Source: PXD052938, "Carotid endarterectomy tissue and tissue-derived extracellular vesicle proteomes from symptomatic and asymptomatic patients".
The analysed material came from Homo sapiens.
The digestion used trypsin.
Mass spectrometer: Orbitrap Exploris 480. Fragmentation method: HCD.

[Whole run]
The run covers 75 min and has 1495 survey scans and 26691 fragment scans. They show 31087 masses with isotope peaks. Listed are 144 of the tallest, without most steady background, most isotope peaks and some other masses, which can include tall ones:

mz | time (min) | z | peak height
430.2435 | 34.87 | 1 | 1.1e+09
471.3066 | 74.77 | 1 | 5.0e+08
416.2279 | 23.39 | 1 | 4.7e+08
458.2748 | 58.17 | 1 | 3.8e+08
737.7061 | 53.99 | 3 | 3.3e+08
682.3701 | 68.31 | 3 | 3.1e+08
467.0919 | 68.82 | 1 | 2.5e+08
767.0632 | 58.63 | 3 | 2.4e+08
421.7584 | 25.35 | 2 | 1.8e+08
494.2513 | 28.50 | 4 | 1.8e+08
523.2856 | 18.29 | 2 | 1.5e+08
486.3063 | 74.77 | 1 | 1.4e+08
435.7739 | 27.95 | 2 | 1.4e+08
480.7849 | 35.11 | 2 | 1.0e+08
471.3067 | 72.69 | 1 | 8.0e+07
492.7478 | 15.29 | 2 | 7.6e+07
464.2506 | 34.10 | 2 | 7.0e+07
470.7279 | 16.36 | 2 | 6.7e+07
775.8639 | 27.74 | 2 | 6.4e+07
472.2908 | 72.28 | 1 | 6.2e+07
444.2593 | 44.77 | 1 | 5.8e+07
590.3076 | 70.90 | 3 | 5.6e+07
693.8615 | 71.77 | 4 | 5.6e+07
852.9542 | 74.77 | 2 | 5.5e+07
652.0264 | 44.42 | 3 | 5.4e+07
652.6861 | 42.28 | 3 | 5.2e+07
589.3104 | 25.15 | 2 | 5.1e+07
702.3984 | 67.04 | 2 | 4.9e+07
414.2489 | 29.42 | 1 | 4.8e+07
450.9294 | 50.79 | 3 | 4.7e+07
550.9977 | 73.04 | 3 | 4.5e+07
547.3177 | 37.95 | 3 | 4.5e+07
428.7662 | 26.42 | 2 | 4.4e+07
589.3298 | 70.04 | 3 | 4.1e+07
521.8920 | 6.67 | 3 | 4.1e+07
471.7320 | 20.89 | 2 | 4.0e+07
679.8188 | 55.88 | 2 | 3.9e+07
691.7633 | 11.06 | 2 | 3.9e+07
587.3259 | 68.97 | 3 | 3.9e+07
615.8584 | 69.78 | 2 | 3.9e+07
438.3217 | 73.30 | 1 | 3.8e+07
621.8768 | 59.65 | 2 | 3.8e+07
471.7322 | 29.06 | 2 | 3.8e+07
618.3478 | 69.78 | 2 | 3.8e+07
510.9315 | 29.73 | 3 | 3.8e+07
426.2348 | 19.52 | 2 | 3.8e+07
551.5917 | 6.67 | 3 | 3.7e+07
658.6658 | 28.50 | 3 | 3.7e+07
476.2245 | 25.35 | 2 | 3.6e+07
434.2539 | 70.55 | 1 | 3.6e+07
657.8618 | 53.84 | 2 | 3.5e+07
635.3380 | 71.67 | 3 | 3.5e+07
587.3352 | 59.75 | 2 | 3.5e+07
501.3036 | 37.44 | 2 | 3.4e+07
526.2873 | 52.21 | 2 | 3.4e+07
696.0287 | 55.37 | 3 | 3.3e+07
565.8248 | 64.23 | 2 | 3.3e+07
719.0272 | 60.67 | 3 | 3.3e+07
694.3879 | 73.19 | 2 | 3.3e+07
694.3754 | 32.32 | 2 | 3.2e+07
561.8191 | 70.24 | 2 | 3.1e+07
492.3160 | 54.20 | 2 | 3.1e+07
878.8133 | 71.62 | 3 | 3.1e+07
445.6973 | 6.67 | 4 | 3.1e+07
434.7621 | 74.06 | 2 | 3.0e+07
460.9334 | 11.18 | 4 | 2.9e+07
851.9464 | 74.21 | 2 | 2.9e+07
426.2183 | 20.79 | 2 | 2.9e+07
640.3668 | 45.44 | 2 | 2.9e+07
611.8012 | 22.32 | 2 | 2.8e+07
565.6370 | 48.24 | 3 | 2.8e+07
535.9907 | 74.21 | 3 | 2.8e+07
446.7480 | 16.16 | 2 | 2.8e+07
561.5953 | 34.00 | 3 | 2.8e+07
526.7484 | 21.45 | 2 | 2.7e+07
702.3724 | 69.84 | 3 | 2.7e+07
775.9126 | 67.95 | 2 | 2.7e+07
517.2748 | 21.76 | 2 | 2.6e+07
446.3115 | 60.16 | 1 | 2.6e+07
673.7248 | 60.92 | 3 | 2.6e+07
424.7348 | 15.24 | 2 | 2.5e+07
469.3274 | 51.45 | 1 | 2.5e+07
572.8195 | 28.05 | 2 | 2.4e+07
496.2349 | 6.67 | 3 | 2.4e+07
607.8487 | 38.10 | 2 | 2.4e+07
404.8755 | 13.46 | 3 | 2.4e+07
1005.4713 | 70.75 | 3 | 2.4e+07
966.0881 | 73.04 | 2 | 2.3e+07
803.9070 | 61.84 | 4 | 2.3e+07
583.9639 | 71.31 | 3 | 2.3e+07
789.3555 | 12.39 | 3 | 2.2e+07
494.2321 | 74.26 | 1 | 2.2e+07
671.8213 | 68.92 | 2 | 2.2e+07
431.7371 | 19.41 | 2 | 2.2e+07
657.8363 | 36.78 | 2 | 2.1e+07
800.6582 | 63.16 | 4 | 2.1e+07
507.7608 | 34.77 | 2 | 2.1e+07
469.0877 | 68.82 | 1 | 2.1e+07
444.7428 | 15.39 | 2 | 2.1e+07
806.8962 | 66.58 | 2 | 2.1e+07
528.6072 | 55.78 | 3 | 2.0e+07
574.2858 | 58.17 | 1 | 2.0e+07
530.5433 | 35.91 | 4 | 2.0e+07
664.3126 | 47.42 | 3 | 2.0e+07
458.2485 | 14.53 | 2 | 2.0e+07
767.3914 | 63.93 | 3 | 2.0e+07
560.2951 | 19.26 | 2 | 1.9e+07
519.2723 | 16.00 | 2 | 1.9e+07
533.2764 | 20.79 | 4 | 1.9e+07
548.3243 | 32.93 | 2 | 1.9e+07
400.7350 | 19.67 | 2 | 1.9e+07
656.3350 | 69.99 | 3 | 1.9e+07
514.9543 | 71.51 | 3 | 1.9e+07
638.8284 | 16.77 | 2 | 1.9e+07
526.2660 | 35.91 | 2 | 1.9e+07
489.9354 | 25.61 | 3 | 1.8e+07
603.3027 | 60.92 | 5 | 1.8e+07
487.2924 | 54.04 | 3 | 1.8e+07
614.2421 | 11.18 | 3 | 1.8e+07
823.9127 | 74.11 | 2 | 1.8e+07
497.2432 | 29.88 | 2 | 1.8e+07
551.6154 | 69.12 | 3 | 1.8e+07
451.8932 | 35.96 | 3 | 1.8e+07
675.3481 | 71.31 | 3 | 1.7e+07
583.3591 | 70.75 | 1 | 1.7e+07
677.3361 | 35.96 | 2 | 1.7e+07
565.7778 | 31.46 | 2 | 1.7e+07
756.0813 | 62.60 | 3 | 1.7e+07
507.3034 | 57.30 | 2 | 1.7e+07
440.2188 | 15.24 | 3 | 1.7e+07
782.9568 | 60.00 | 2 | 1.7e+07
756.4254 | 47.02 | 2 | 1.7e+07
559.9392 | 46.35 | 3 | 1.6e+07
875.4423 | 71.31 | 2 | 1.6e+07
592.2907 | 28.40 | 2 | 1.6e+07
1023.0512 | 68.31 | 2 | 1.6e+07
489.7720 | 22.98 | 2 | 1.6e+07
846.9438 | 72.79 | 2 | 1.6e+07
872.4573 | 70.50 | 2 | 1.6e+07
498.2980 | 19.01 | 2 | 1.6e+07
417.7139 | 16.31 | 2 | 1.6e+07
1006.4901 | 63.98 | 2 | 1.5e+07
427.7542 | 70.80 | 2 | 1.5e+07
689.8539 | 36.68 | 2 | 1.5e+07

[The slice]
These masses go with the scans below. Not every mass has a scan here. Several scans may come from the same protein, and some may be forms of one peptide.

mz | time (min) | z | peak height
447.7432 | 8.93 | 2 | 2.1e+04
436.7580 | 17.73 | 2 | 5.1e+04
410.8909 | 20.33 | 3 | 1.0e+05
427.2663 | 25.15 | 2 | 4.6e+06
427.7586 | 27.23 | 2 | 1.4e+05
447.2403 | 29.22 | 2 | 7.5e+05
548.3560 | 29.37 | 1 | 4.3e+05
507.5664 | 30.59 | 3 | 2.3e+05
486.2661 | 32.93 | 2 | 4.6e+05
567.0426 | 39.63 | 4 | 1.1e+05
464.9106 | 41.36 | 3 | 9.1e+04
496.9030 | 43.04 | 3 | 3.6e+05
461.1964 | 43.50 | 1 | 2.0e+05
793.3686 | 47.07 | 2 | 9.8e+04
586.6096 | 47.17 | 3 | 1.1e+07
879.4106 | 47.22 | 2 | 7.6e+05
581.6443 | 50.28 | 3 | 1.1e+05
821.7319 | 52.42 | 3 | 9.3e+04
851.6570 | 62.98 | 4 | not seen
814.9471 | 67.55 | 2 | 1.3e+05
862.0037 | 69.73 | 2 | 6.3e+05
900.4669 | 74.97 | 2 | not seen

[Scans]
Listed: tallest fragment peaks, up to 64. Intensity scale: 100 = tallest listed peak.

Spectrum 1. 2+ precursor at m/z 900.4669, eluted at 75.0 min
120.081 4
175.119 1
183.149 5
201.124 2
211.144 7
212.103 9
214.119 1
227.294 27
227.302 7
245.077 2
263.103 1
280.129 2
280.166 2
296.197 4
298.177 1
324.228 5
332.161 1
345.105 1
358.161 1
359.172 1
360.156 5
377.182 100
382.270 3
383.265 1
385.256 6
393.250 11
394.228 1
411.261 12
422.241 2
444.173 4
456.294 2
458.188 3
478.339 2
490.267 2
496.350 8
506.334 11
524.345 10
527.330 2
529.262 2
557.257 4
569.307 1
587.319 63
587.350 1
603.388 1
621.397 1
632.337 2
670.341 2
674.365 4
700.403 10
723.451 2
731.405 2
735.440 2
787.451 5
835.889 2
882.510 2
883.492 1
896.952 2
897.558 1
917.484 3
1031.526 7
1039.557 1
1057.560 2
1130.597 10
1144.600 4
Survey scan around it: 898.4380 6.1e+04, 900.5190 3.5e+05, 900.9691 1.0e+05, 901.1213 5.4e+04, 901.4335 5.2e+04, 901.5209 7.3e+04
Peak identities: {"175.119": "y1", "214.119": "b2", "444.173": "b4", "529.262": "a5", "557.257": "b5", "632.337": "y5", "670.341": "b6", "731.405": "y6", "917.484": "y7", "1031.526": "y8", "1130.597": "y9"}
Match: VNDDIIVNWVNETLR
Confidence: fairly confident, 90%

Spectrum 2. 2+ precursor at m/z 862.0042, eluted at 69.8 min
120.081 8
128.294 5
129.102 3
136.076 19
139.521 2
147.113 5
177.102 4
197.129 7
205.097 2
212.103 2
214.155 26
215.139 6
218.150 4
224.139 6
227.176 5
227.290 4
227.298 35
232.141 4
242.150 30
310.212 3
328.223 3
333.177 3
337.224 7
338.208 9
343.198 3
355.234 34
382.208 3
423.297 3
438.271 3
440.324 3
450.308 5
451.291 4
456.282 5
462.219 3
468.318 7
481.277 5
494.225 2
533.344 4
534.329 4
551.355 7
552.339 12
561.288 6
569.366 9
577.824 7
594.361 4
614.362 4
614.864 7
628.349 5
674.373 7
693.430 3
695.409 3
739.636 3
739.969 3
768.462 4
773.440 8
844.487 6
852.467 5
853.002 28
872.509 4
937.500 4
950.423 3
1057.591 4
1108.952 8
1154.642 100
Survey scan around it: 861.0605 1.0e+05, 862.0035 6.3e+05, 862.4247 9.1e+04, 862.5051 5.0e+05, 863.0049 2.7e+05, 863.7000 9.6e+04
Peak identities: {"129.102": "y1-H2O", "147.113": "y1", "197.129": "internal LT-H2O", "212.103": "internal PN", "214.155": "a2", "215.139": "internal LT", "218.150": "y2", "224.139": "b2-H2O", "227.176": "internal LL", "242.150": "b2", "310.212": "internal LLT-H2O", "328.223": "internal LLT", "333.177": "y3", "337.224": "b3-H2O", "338.208": "b3-NH3", "355.234": "b3", "382.208": "internal PNAV", "440.324": "a4", "450.308": "b4-H2O", "451.291": "b4-NH3", "462.219": "y4", "468.318": "b4", "481.277": "internal PNAVV", "551.355": "b5-H2O", "552.339": "b5-NH3", "561.288": "y5", "569.366": "b5", "577.824": "y11²⁺", "594.361": "internal PNAVVI", "628.349": "y12²⁺", "674.373": "y6", "773.440": "y7", "853.002": "precursor-H2O²⁺", "872.509": "y8", "1057.591": "y10", "1154.642": "y11"}
Match: QLLLTPNAVVIVEDAK
Confidence: confident, 99%

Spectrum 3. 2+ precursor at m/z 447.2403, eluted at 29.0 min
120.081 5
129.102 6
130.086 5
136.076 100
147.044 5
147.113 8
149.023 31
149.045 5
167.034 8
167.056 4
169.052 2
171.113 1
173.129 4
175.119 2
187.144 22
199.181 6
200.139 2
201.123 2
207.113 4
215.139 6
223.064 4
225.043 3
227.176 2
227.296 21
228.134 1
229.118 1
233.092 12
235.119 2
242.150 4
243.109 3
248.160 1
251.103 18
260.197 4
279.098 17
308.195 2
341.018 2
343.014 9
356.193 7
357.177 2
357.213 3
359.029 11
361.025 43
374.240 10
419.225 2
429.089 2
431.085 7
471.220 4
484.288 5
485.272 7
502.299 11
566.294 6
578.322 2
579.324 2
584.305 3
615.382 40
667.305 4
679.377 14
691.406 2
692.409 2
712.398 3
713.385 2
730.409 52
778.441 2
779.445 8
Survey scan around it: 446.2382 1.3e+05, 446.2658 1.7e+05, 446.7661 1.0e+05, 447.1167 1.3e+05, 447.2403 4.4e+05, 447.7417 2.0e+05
Peak identities: {"129.102": "y1-H2O", "130.086": "y1-NH3", "136.076": "immonium Y", "147.113": "y1", "200.139": "internal NL-CO", "201.123": "internal DL-CO", "228.134": "internal NL", "229.118": "internal DL", "242.150": "internal LQ", "243.109": "internal QN", "251.103": "a2", "260.197": "y2", "279.098": "b2", "308.195": "y5²⁺", "356.193": "internal LQN", "357.177": "internal DLQ", "357.213": "y3-NH3", "374.240": "y3", "471.220": "internal DLQN", "484.288": "y4-H2O", "485.272": "y4-NH3", "502.299": "y4", "615.382": "y5", "712.398": "y6-H2O", "713.385": "y6-NH3", "730.409": "y6"}
Match: YDLQNLK
Confidence: fairly confident, 90%

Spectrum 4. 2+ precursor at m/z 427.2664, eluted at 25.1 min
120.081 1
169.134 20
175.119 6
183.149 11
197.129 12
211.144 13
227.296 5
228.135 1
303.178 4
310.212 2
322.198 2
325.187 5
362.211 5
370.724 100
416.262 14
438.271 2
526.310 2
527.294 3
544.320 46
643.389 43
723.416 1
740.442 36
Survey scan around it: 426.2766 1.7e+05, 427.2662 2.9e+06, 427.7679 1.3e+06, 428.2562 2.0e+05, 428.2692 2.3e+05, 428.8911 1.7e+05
Peak identities: {"169.134": "internal PV-CO", "175.119": "y1", "183.149": "a2", "197.129": "internal PV", "211.144": "b2", "228.135": "internal VQ", "303.178": "y2", "310.212": "b3", "322.198": "y5²⁺", "325.187": "internal PVQ", "362.211": "y6-NH3²⁺", "370.724": "y6²⁺", "416.262": "y3", "438.271": "b4", "526.310": "y4-H2O", "527.294": "y4-NH3", "544.320": "y4", "643.389": "y5", "723.416": "y6-NH3", "740.442": "y6"}
Match: LPVQLQR
Confidence: fairly confident, 85%
Alternative assignments: IPVQLQR [doubtful, 15%]

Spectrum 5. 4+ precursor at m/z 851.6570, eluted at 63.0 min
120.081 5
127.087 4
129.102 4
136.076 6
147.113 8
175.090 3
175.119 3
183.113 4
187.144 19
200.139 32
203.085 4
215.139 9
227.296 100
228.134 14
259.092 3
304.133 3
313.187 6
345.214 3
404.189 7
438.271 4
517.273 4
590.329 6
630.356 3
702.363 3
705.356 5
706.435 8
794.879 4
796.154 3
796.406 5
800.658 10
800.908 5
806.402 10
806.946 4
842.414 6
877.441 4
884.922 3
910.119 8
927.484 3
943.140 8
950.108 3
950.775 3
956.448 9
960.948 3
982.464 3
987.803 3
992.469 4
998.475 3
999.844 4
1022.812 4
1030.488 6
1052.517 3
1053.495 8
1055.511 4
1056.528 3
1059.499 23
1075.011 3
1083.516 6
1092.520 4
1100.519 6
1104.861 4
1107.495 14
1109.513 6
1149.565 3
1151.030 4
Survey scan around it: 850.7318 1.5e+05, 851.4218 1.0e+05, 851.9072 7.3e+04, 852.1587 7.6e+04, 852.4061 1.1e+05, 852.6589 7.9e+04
Peak identities: {"129.102": "y1-H2O", "147.113": "y1", "200.139": "a2", "228.134": "b2", "590.329": "y5", "705.356": "y6", "794.879": "y28⁴⁺", "806.402": "y7", "877.441": "y8", "950.108": "y25³⁺", "987.803": "y26³⁺", "992.469": "y9", "998.475": "b17²⁺", "1030.488": "y27³⁺", "1059.499": "y28³⁺", "1083.516": "b19-H2O²⁺", "1092.520": "b19²⁺", "1107.495": "y10"}
Match: NLSQILSDREEIAHNM(ox)QSTLDDATDAW(ox)GIK
Confidence: doubtful, 35%

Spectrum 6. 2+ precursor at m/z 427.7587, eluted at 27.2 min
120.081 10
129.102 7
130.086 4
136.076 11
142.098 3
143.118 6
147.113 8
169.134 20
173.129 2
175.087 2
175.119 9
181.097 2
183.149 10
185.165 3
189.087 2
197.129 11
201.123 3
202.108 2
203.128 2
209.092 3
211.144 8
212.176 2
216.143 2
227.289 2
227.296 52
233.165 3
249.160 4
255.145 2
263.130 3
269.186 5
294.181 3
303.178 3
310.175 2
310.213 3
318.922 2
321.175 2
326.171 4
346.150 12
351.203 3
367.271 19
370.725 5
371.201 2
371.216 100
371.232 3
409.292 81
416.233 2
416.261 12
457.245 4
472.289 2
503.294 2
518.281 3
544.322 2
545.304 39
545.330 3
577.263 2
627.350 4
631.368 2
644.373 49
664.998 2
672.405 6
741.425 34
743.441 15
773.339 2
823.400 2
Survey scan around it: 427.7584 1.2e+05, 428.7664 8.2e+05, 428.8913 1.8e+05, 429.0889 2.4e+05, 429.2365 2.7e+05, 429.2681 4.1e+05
Relative to scan 4, the neutral mass is about 0.98 Da heavier. The peaks in common include scan 4's b2, b3, y1, y2 and y3. Shifted by that mass, divided by the ion's charge: that scan's y4 to 545.304, y5 to 644.373, y6 to 741.425, y6²⁺ to 371.216.
Peak identities: {"169.134": "internal PV-CO", "175.119": "y1", "183.149": "a2", "197.129": "internal PV", "211.144": "b2", "303.178": "y2", "310.213": "b3", "326.171": "internal PVQ(deam)", "371.216": "y6²⁺", "416.261": "y3", "545.304": "y4", "627.350": "y5-NH3", "644.373": "y5", "741.425": "y6"}
Match: LPVQ(deam)LQR
Confidence: confident, 98%

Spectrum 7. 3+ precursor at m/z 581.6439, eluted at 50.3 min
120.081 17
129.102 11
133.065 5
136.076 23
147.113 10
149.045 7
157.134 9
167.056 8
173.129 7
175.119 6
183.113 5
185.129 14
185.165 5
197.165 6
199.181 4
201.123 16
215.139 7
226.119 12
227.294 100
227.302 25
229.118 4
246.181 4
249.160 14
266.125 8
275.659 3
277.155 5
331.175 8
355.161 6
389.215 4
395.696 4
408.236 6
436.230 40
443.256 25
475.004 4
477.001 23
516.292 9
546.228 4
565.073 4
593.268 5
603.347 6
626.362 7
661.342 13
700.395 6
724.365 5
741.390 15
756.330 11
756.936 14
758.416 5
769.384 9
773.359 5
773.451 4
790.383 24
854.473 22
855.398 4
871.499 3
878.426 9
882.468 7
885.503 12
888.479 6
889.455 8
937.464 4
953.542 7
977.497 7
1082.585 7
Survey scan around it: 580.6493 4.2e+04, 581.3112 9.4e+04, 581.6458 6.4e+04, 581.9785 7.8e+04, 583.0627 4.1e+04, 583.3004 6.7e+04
Peak identities: {"175.119": "y1", "266.125": "b2", "331.175": "b6²⁺", "355.161": "internal PQE", "395.696": "b7²⁺", "408.236": "a4", "436.230": "b4", "626.362": "y5-H2O", "661.342": "b6", "724.365": "y6-NH3", "741.390": "y6", "773.359": "b7-NH3", "790.383": "b7", "854.473": "y7", "889.455": "b8", "953.542": "y8", "1082.585": "y9"}
Match: HQGLPQEVLN(-nh3)ENLLR
Confidence: leaning, 65%
Alternative assignments: HQGLPQEVLNEN(-nh3)LLR [doubtful, 10%]

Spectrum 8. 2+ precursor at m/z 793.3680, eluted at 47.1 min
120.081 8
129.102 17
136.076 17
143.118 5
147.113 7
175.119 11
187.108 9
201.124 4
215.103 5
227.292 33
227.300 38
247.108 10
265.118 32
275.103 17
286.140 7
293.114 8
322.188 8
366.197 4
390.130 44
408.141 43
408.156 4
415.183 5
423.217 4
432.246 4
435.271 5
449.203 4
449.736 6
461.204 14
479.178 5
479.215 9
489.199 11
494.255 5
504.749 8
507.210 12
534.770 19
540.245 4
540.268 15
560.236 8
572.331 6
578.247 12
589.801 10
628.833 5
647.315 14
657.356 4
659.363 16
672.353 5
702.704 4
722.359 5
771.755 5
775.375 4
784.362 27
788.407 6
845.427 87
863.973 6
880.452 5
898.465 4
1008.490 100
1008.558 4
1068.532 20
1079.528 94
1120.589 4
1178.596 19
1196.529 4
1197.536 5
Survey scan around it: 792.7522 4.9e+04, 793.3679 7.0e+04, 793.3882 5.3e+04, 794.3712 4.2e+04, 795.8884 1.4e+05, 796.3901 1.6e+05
Peak identities: {"120.081": "immonium F", "136.076": "immonium Y", "175.119": "y1", "187.108": "internal DV-CO", "215.103": "internal DV", "265.118": "a2", "275.103": "b2-H2O", "286.140": "internal DVA", "293.114": "b2", "322.188": "y2", "390.130": "b3-H2O", "408.141": "b3", "423.217": "y7²⁺", "435.271": "y3", "449.203": "internal YDVA", "479.215": "a4", "489.199": "b4-H2O", "504.749": "y8²⁺", "507.210": "b4", "540.268": "y9²⁺", "560.236": "b5-H2O", "572.331": "y4", "578.247": "b5", "589.801": "y10²⁺", "647.315": "y11²⁺", "659.363": "y5", "784.362": "precursor-H2O²⁺", "788.407": "y6", "845.427": "y7", "1008.490": "y8", "1079.528": "y9", "1178.596": "y10"}
Match: EYDVAYGESHLFR
Confidence: confident, 99%

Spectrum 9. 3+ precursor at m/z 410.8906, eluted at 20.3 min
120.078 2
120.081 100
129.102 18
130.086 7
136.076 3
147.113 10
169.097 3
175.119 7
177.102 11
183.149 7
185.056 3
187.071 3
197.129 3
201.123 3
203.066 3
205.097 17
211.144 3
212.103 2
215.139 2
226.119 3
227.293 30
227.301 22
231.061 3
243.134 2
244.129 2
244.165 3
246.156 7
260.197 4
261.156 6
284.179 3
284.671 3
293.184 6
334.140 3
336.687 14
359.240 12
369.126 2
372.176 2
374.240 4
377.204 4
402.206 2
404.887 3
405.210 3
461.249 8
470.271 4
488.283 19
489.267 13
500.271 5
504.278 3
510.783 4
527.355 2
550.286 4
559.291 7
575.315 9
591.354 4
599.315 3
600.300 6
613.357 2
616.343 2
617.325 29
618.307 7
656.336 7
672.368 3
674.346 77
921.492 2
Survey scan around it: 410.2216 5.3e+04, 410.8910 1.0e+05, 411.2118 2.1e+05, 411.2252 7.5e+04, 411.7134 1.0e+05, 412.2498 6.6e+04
Peak identities: {"129.102": "y1-H2O", "130.086": "y1-NH3", "147.113": "y1", "244.129": "y2-NH3", "261.156": "y2", "374.240": "y3", "404.887": "precursor-H2O³⁺", "489.267": "y4", "500.271": "b4", "550.286": "y9-H2O²⁺", "559.291": "y9²⁺", "600.300": "y5-H2O", "613.357": "b5", "618.307": "y5"}
Match: IKEELEDLNK
Confidence: fairly confident, 90%
Looks chimeric with: FGEEIAR [z=2] - y1 175.119, b2 205.097, y2 246.156, b3 334.140, y3 359.240, y4 488.283, y5 617.325, y6 674.346

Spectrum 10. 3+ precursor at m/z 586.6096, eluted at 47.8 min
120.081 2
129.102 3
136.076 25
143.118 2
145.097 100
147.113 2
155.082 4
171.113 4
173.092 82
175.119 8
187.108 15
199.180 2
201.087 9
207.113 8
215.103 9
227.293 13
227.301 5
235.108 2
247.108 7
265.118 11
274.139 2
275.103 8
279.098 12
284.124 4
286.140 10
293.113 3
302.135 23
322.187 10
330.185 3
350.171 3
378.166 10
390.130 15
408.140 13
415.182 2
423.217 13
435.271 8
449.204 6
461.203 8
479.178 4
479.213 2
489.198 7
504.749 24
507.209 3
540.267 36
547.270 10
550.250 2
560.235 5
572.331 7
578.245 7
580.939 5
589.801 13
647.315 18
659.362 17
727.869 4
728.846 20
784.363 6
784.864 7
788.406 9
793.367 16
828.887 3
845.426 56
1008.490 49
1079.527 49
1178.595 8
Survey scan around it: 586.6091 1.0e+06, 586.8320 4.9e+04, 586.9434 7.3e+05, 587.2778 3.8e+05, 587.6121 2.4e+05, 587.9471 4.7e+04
Relative to scan 8, this peptide measures about 172.09 Da heavier. The peaks in common include that scan's y7²⁺, y8, y8²⁺, y9, y9²⁺, y10, y10²⁺ and y11²⁺.
Peak identities: {"120.081": "immonium F", "136.076": "immonium Y", "143.118": "internal VA-CO", "145.097": "a2", "155.082": "b2-H2O", "171.113": "internal VA", "173.092": "b2", "175.119": "y1", "187.108": "internal DV-CO", "201.087": "internal AE", "207.113": "internal AY-CO", "215.103": "internal DV", "235.108": "internal AY", "265.118": "internal EY-CO", "274.139": "a3", "275.103": "internal EY-H2O", "279.098": "internal YD", "284.124": "b3-H2O", "286.140": "internal DVA", "293.113": "internal EY", "302.135": "b3", "322.187": "y2", "330.185": "y5²⁺", "378.166": "internal YDV", "390.130": "internal EYD-H2O", "408.140": "internal EYD", "423.217": "y7²⁺", "435.271": "y3", "449.204": "internal YDVA", "479.178": "internal AEYD", "504.749": "y8²⁺", "507.209": "internal EYDV", "540.267": "y9²⁺", "572.331": "y4", "580.939": "precursor-NH3³⁺", "589.801": "y10²⁺", "647.315": "y11²⁺", "659.362": "y5", "728.846": "y12²⁺", "784.363": "y13-H2O²⁺", "784.864": "y13-H2O²⁺ M+1", "788.406": "y6", "793.367": "y13²⁺", "828.887": "y14²⁺", "845.426": "y7", "1008.490": "y8", "1079.527": "y9", "1178.595": "y10"}
Match: TAEYDVAYGESHLFR
Confidence: confident, 99%

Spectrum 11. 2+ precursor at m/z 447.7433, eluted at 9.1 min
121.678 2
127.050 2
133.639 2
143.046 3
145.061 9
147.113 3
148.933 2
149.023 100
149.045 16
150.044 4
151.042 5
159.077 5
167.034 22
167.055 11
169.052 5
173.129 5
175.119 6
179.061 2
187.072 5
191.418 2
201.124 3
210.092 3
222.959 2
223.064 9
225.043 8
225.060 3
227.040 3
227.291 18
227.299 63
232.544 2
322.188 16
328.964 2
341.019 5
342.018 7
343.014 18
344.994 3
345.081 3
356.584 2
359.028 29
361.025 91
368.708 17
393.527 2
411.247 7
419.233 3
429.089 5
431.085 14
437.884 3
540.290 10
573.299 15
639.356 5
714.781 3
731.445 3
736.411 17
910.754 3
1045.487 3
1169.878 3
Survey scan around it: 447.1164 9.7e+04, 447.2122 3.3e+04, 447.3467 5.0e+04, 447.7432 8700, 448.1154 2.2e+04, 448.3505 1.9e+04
Peak identities: {"159.077": "b2", "175.119": "y1", "368.708": "y6²⁺", "411.247": "y3", "419.233": "y7²⁺", "540.290": "y4", "639.356": "y5", "736.411": "y6"}
Match: GTPVEHVR
Confidence: fairly confident, 90%

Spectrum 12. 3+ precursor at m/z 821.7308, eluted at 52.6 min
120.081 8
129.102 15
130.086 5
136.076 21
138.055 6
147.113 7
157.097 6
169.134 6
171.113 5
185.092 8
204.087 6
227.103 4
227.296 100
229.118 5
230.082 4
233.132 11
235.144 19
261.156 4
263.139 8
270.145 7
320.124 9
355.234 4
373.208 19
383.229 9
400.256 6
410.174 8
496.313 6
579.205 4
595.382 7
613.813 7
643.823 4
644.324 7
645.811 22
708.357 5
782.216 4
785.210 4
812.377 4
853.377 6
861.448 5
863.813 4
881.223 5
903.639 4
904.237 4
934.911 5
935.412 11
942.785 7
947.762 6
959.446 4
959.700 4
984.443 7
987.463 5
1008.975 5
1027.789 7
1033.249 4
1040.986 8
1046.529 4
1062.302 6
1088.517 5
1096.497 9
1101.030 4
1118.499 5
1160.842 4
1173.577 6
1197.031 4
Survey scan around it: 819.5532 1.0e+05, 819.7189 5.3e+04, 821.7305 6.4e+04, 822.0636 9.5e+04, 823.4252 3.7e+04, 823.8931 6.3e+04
Peak identities: {"120.081": "immonium F", "129.102": "y1-H2O", "130.086": "y1-NH3", "136.076": "immonium Y", "147.113": "y1", "171.113": "a2", "270.145": "b3", "355.234": "a4", "383.229": "b4", "496.313": "b5", "595.382": "b6", "613.813": "y11-CH4SO²⁺", "645.811": "y11²⁺", "853.377": "y15²⁺", "861.448": "y7", "934.911": "y16²⁺", "935.412": "y16²⁺ M+1", "984.443": "y17²⁺", "1040.986": "y18²⁺", "1046.529": "y9", "1088.517": "y19-H2O²⁺", "1173.577": "b11"}
Match: TPALIVYGDQDPM(ox)GQTSFEHLK
Confidence: fairly confident, 90%

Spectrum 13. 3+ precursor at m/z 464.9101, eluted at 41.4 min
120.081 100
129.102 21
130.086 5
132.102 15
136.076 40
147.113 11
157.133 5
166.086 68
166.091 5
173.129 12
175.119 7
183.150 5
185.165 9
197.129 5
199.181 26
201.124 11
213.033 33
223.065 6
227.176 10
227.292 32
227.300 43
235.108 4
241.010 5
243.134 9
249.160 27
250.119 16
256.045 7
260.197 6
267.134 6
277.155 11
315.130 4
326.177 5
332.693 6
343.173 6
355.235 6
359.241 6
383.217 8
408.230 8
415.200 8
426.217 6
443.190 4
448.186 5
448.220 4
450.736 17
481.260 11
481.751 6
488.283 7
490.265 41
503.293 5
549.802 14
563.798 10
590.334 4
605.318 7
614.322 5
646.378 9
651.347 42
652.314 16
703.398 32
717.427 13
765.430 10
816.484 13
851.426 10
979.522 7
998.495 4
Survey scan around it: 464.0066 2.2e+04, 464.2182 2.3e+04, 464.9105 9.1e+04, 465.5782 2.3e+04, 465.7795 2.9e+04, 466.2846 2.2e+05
Peak identities: {"120.081": "immonium F", "166.086": "y1", "267.134": "y2", "332.693": "b6²⁺", "383.217": "b7²⁺", "481.260": "b9-H2O²⁺", "481.751": "b9-NH3²⁺", "490.265": "b9²⁺", "563.798": "b10²⁺", "605.318": "b11-H2O²⁺", "614.322": "b11²⁺", "765.430": "b7", "979.522": "b9"}
Match: KPISTHTVDFTF
Confidence: leaning, 75%

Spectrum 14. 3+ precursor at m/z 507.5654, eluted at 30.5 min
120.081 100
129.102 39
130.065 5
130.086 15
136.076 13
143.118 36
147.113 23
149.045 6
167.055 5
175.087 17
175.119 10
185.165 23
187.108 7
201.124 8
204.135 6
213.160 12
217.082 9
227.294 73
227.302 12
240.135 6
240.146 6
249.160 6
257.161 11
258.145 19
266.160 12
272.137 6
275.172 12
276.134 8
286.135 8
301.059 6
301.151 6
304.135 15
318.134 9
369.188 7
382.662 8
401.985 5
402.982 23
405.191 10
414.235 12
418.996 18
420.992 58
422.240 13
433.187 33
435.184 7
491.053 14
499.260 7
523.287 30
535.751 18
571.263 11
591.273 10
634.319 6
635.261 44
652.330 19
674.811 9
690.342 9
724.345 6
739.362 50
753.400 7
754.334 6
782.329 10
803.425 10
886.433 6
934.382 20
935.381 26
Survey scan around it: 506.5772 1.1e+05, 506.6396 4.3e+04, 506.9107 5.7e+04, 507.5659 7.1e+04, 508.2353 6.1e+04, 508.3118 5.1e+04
Peak identities: {"120.081": "immonium F", "129.102": "y1-H2O", "130.086": "y1-NH3", "147.113": "y1", "217.082": "internal SE", "240.146": "b2-CH4SO", "257.161": "y2-H2O", "258.145": "y2-NH3", "275.172": "y2", "276.134": "internal FQ", "286.135": "b2-H2O", "318.134": "b4²⁺", "369.188": "b3-CH4SO", "382.662": "b5-H2O²⁺", "405.191": "a3", "422.240": "y3", "433.187": "b3", "435.184": "b6²⁺", "523.287": "y4", "535.751": "y8-H2O²⁺", "571.263": "b4-CH4SO", "634.319": "y5-H2O", "635.261": "b4", "652.330": "y5", "739.362": "y6", "754.334": "a5", "782.329": "b5", "886.433": "y7"}
Match: M(ox)REW(ox)FSETFQK
Confidence: fairly confident, 90%

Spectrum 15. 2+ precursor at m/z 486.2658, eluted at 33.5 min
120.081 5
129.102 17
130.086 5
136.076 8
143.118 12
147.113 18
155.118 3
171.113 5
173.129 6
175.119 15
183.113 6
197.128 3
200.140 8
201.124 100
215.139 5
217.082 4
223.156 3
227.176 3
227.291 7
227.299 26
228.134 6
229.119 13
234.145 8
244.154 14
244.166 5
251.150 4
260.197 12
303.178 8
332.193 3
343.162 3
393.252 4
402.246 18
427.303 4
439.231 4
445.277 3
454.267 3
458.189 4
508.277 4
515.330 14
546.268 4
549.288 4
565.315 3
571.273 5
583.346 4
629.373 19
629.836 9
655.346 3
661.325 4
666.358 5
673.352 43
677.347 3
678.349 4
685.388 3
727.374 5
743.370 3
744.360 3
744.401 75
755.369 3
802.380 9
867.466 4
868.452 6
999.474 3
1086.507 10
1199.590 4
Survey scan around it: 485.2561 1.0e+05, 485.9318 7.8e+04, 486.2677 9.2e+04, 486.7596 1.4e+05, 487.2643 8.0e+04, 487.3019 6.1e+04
Peak identities: {"120.081": "immonium F", "129.102": "y1-H2O", "130.086": "y1-NH3", "147.113": "y1", "677.347": "b7", "678.349": "b7 M+1"}
Match: KSSSISSFK via the M+1 peak
Confidence: doubtful, 35%
Alternative assignments: AGVAHSKSSK [doubtful, 20%]

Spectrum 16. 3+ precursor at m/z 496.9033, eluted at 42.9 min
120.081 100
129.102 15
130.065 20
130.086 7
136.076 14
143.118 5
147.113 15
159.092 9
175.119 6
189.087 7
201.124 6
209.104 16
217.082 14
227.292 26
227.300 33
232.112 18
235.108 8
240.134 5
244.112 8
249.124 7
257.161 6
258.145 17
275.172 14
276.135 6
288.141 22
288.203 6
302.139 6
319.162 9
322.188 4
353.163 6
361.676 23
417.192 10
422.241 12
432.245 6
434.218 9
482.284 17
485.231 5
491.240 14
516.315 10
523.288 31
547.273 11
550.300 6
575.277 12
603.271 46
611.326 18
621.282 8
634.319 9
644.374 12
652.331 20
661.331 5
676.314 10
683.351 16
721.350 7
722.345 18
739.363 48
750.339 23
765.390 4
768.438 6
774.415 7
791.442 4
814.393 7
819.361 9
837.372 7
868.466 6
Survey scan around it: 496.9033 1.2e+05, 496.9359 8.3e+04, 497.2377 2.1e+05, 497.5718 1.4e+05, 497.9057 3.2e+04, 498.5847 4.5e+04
Against scan 14, this peptide measures about 31.99 Da lighter. The peaks in common include that scan's y1, y2, y3, y4, y5 and y6. Shifted by that mass, divided by the ion's charge: that scan's b4 to 603.271, b4²⁺ to 302.139, b5 to 750.339.
Peak identities: {"120.081": "immonium F", "129.102": "y1-H2O", "130.086": "y1-NH3", "147.113": "y1", "159.092": "immonium W", "189.087": "internal SE-CO", "217.082": "internal SE", "235.108": "internal FS", "249.124": "internal TF", "257.161": "y2-H2O", "258.145": "y2-NH3", "275.172": "y2", "276.135": "internal FQ", "302.139": "b4²⁺", "361.676": "y6-NH3²⁺", "417.192": "b3", "422.241": "y3", "523.288": "y4", "575.277": "a4", "603.271": "b4", "634.319": "y5-H2O", "652.331": "y5", "721.350": "y6-H2O", "722.345": "a5", "739.363": "y6", "750.339": "b5", "819.361": "b6-H2O", "837.372": "b6"}
Match: MREWFSETFQK
Confidence: confident, 99%
Looks chimeric with: AHLDIAGSLEGHLR [z=3] - y1 175.119, b2 209.104, y2 288.203, b3 322.188, y4 482.284, b5 550.300, y5 611.326, b8 765.390, y8 868.466

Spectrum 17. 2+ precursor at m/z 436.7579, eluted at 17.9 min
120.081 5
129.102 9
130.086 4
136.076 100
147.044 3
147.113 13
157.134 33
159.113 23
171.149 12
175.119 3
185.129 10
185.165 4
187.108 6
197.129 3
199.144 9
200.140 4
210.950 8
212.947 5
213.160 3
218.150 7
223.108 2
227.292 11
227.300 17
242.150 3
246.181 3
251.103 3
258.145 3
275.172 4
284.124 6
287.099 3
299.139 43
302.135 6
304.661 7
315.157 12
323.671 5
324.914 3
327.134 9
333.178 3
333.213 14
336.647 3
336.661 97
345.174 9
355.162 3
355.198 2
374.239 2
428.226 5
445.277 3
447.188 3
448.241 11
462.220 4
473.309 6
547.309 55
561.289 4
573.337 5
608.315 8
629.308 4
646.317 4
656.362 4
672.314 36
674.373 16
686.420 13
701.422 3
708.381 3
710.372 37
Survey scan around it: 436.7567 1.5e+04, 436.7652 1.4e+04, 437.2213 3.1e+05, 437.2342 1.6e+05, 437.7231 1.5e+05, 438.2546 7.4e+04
Compared with scan 2, this peptide measures about 850.49 Da lighter. Recurring here: that scan's y1, y2, y3, y4, y5 and y6.
Peak identities: {"129.102": "y1-H2O", "130.086": "y1-NH3", "147.113": "y1", "171.149": "a2", "199.144": "b2", "200.140": "y2-H2O", "218.150": "y2", "333.178": "y3", "462.220": "y4", "561.289": "y5", "656.362": "y6-H2O", "674.373": "y6"}
Match: VVIVEDAK
Confidence: fairly confident, 90%

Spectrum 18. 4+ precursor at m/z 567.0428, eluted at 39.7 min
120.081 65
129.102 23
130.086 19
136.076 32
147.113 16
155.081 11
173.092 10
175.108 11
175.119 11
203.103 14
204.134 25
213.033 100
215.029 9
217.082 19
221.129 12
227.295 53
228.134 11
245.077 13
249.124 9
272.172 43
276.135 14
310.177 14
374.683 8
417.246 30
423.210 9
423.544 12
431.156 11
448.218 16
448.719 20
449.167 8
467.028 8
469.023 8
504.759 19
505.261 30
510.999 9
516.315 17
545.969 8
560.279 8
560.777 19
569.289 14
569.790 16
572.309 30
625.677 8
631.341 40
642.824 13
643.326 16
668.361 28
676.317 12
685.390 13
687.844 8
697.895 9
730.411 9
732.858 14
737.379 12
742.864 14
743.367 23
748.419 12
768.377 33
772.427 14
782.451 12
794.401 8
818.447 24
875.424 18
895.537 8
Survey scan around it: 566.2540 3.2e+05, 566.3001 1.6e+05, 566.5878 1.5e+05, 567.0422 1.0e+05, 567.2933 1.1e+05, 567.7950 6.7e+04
Peak identities: {"175.119": "y1", "217.082": "a2", "245.077": "b2", "417.246": "y3", "516.315": "y4", "545.969": "y14³⁺", "631.341": "y5", "676.317": "b11²⁺", "730.411": "y6", "732.858": "b12²⁺", "768.377": "b13²⁺", "818.447": "y14²⁺", "875.424": "b15²⁺"}
Match: DEEQKPQQRPDLAVDVLER
Confidence: confident, 99%

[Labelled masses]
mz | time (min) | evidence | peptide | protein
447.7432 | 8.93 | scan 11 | GTPVEHVR | CYFIP1
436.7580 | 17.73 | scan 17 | VVIVEDAK | MYO1C
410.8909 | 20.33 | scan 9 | IKEELEDLNK | STX2
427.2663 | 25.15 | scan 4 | LPVQLQR | STOM (or a close relative)
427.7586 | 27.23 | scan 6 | LPVQ(deam)LQR | STOM (or a close relative)
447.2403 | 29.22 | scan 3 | YDLQNLK | PTPRC
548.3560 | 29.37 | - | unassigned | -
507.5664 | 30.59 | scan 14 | M(ox)REW(ox)FSETFQK | APOC1
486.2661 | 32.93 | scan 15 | KSSSISSFK via the M+1 peak (only a guess) | LCP1, if the peptide is right
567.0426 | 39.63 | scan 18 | DEEQKPQQRPDLAVDVLER | LAIR1
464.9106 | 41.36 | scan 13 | KPISTHTVDFTF (uncertain) | ITGB5, if the peptide is right
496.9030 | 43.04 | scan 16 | MREWFSETFQK | APOC1
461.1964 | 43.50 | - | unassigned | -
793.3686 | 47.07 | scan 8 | EYDVAYGESHLFR | COL6A1
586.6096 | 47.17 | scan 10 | TAEYDVAYGESHLFR | COL6A1
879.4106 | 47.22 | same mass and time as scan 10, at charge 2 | TAEYDVAYGESHLFR | COL6A1
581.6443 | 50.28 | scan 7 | HQGLPQEVLN(-nh3)ENLLR (uncertain) | CSN1S1 of Bos taurus, a contaminant, if the peptide is right
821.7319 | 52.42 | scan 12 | TPALIVYGDQDPM(ox)GQTSFEHLK | ABHD14B
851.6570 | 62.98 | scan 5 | NLSQILSDREEIAHNM(ox)QSTLDDATDAW(ox)GIK (only a guess) | STOM, if the peptide is right
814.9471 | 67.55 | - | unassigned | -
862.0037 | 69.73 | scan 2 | QLLLTPNAVVIVEDAK | MYO1C
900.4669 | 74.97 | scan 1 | VNDDIIVNWVNETLR | LCP1

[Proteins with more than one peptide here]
- Scans 2 and 17: 2 peptides of Unconventional myosin-Ic (MYO1C, O00159). These scans cover residues 939-954 of its 1063 residues.
- Scans 8 and 10: 2 peptides of Collagen alpha-1(VI) chain (COL6A1, P12109). These scans cover residues 991-1005 of its 1028 residues.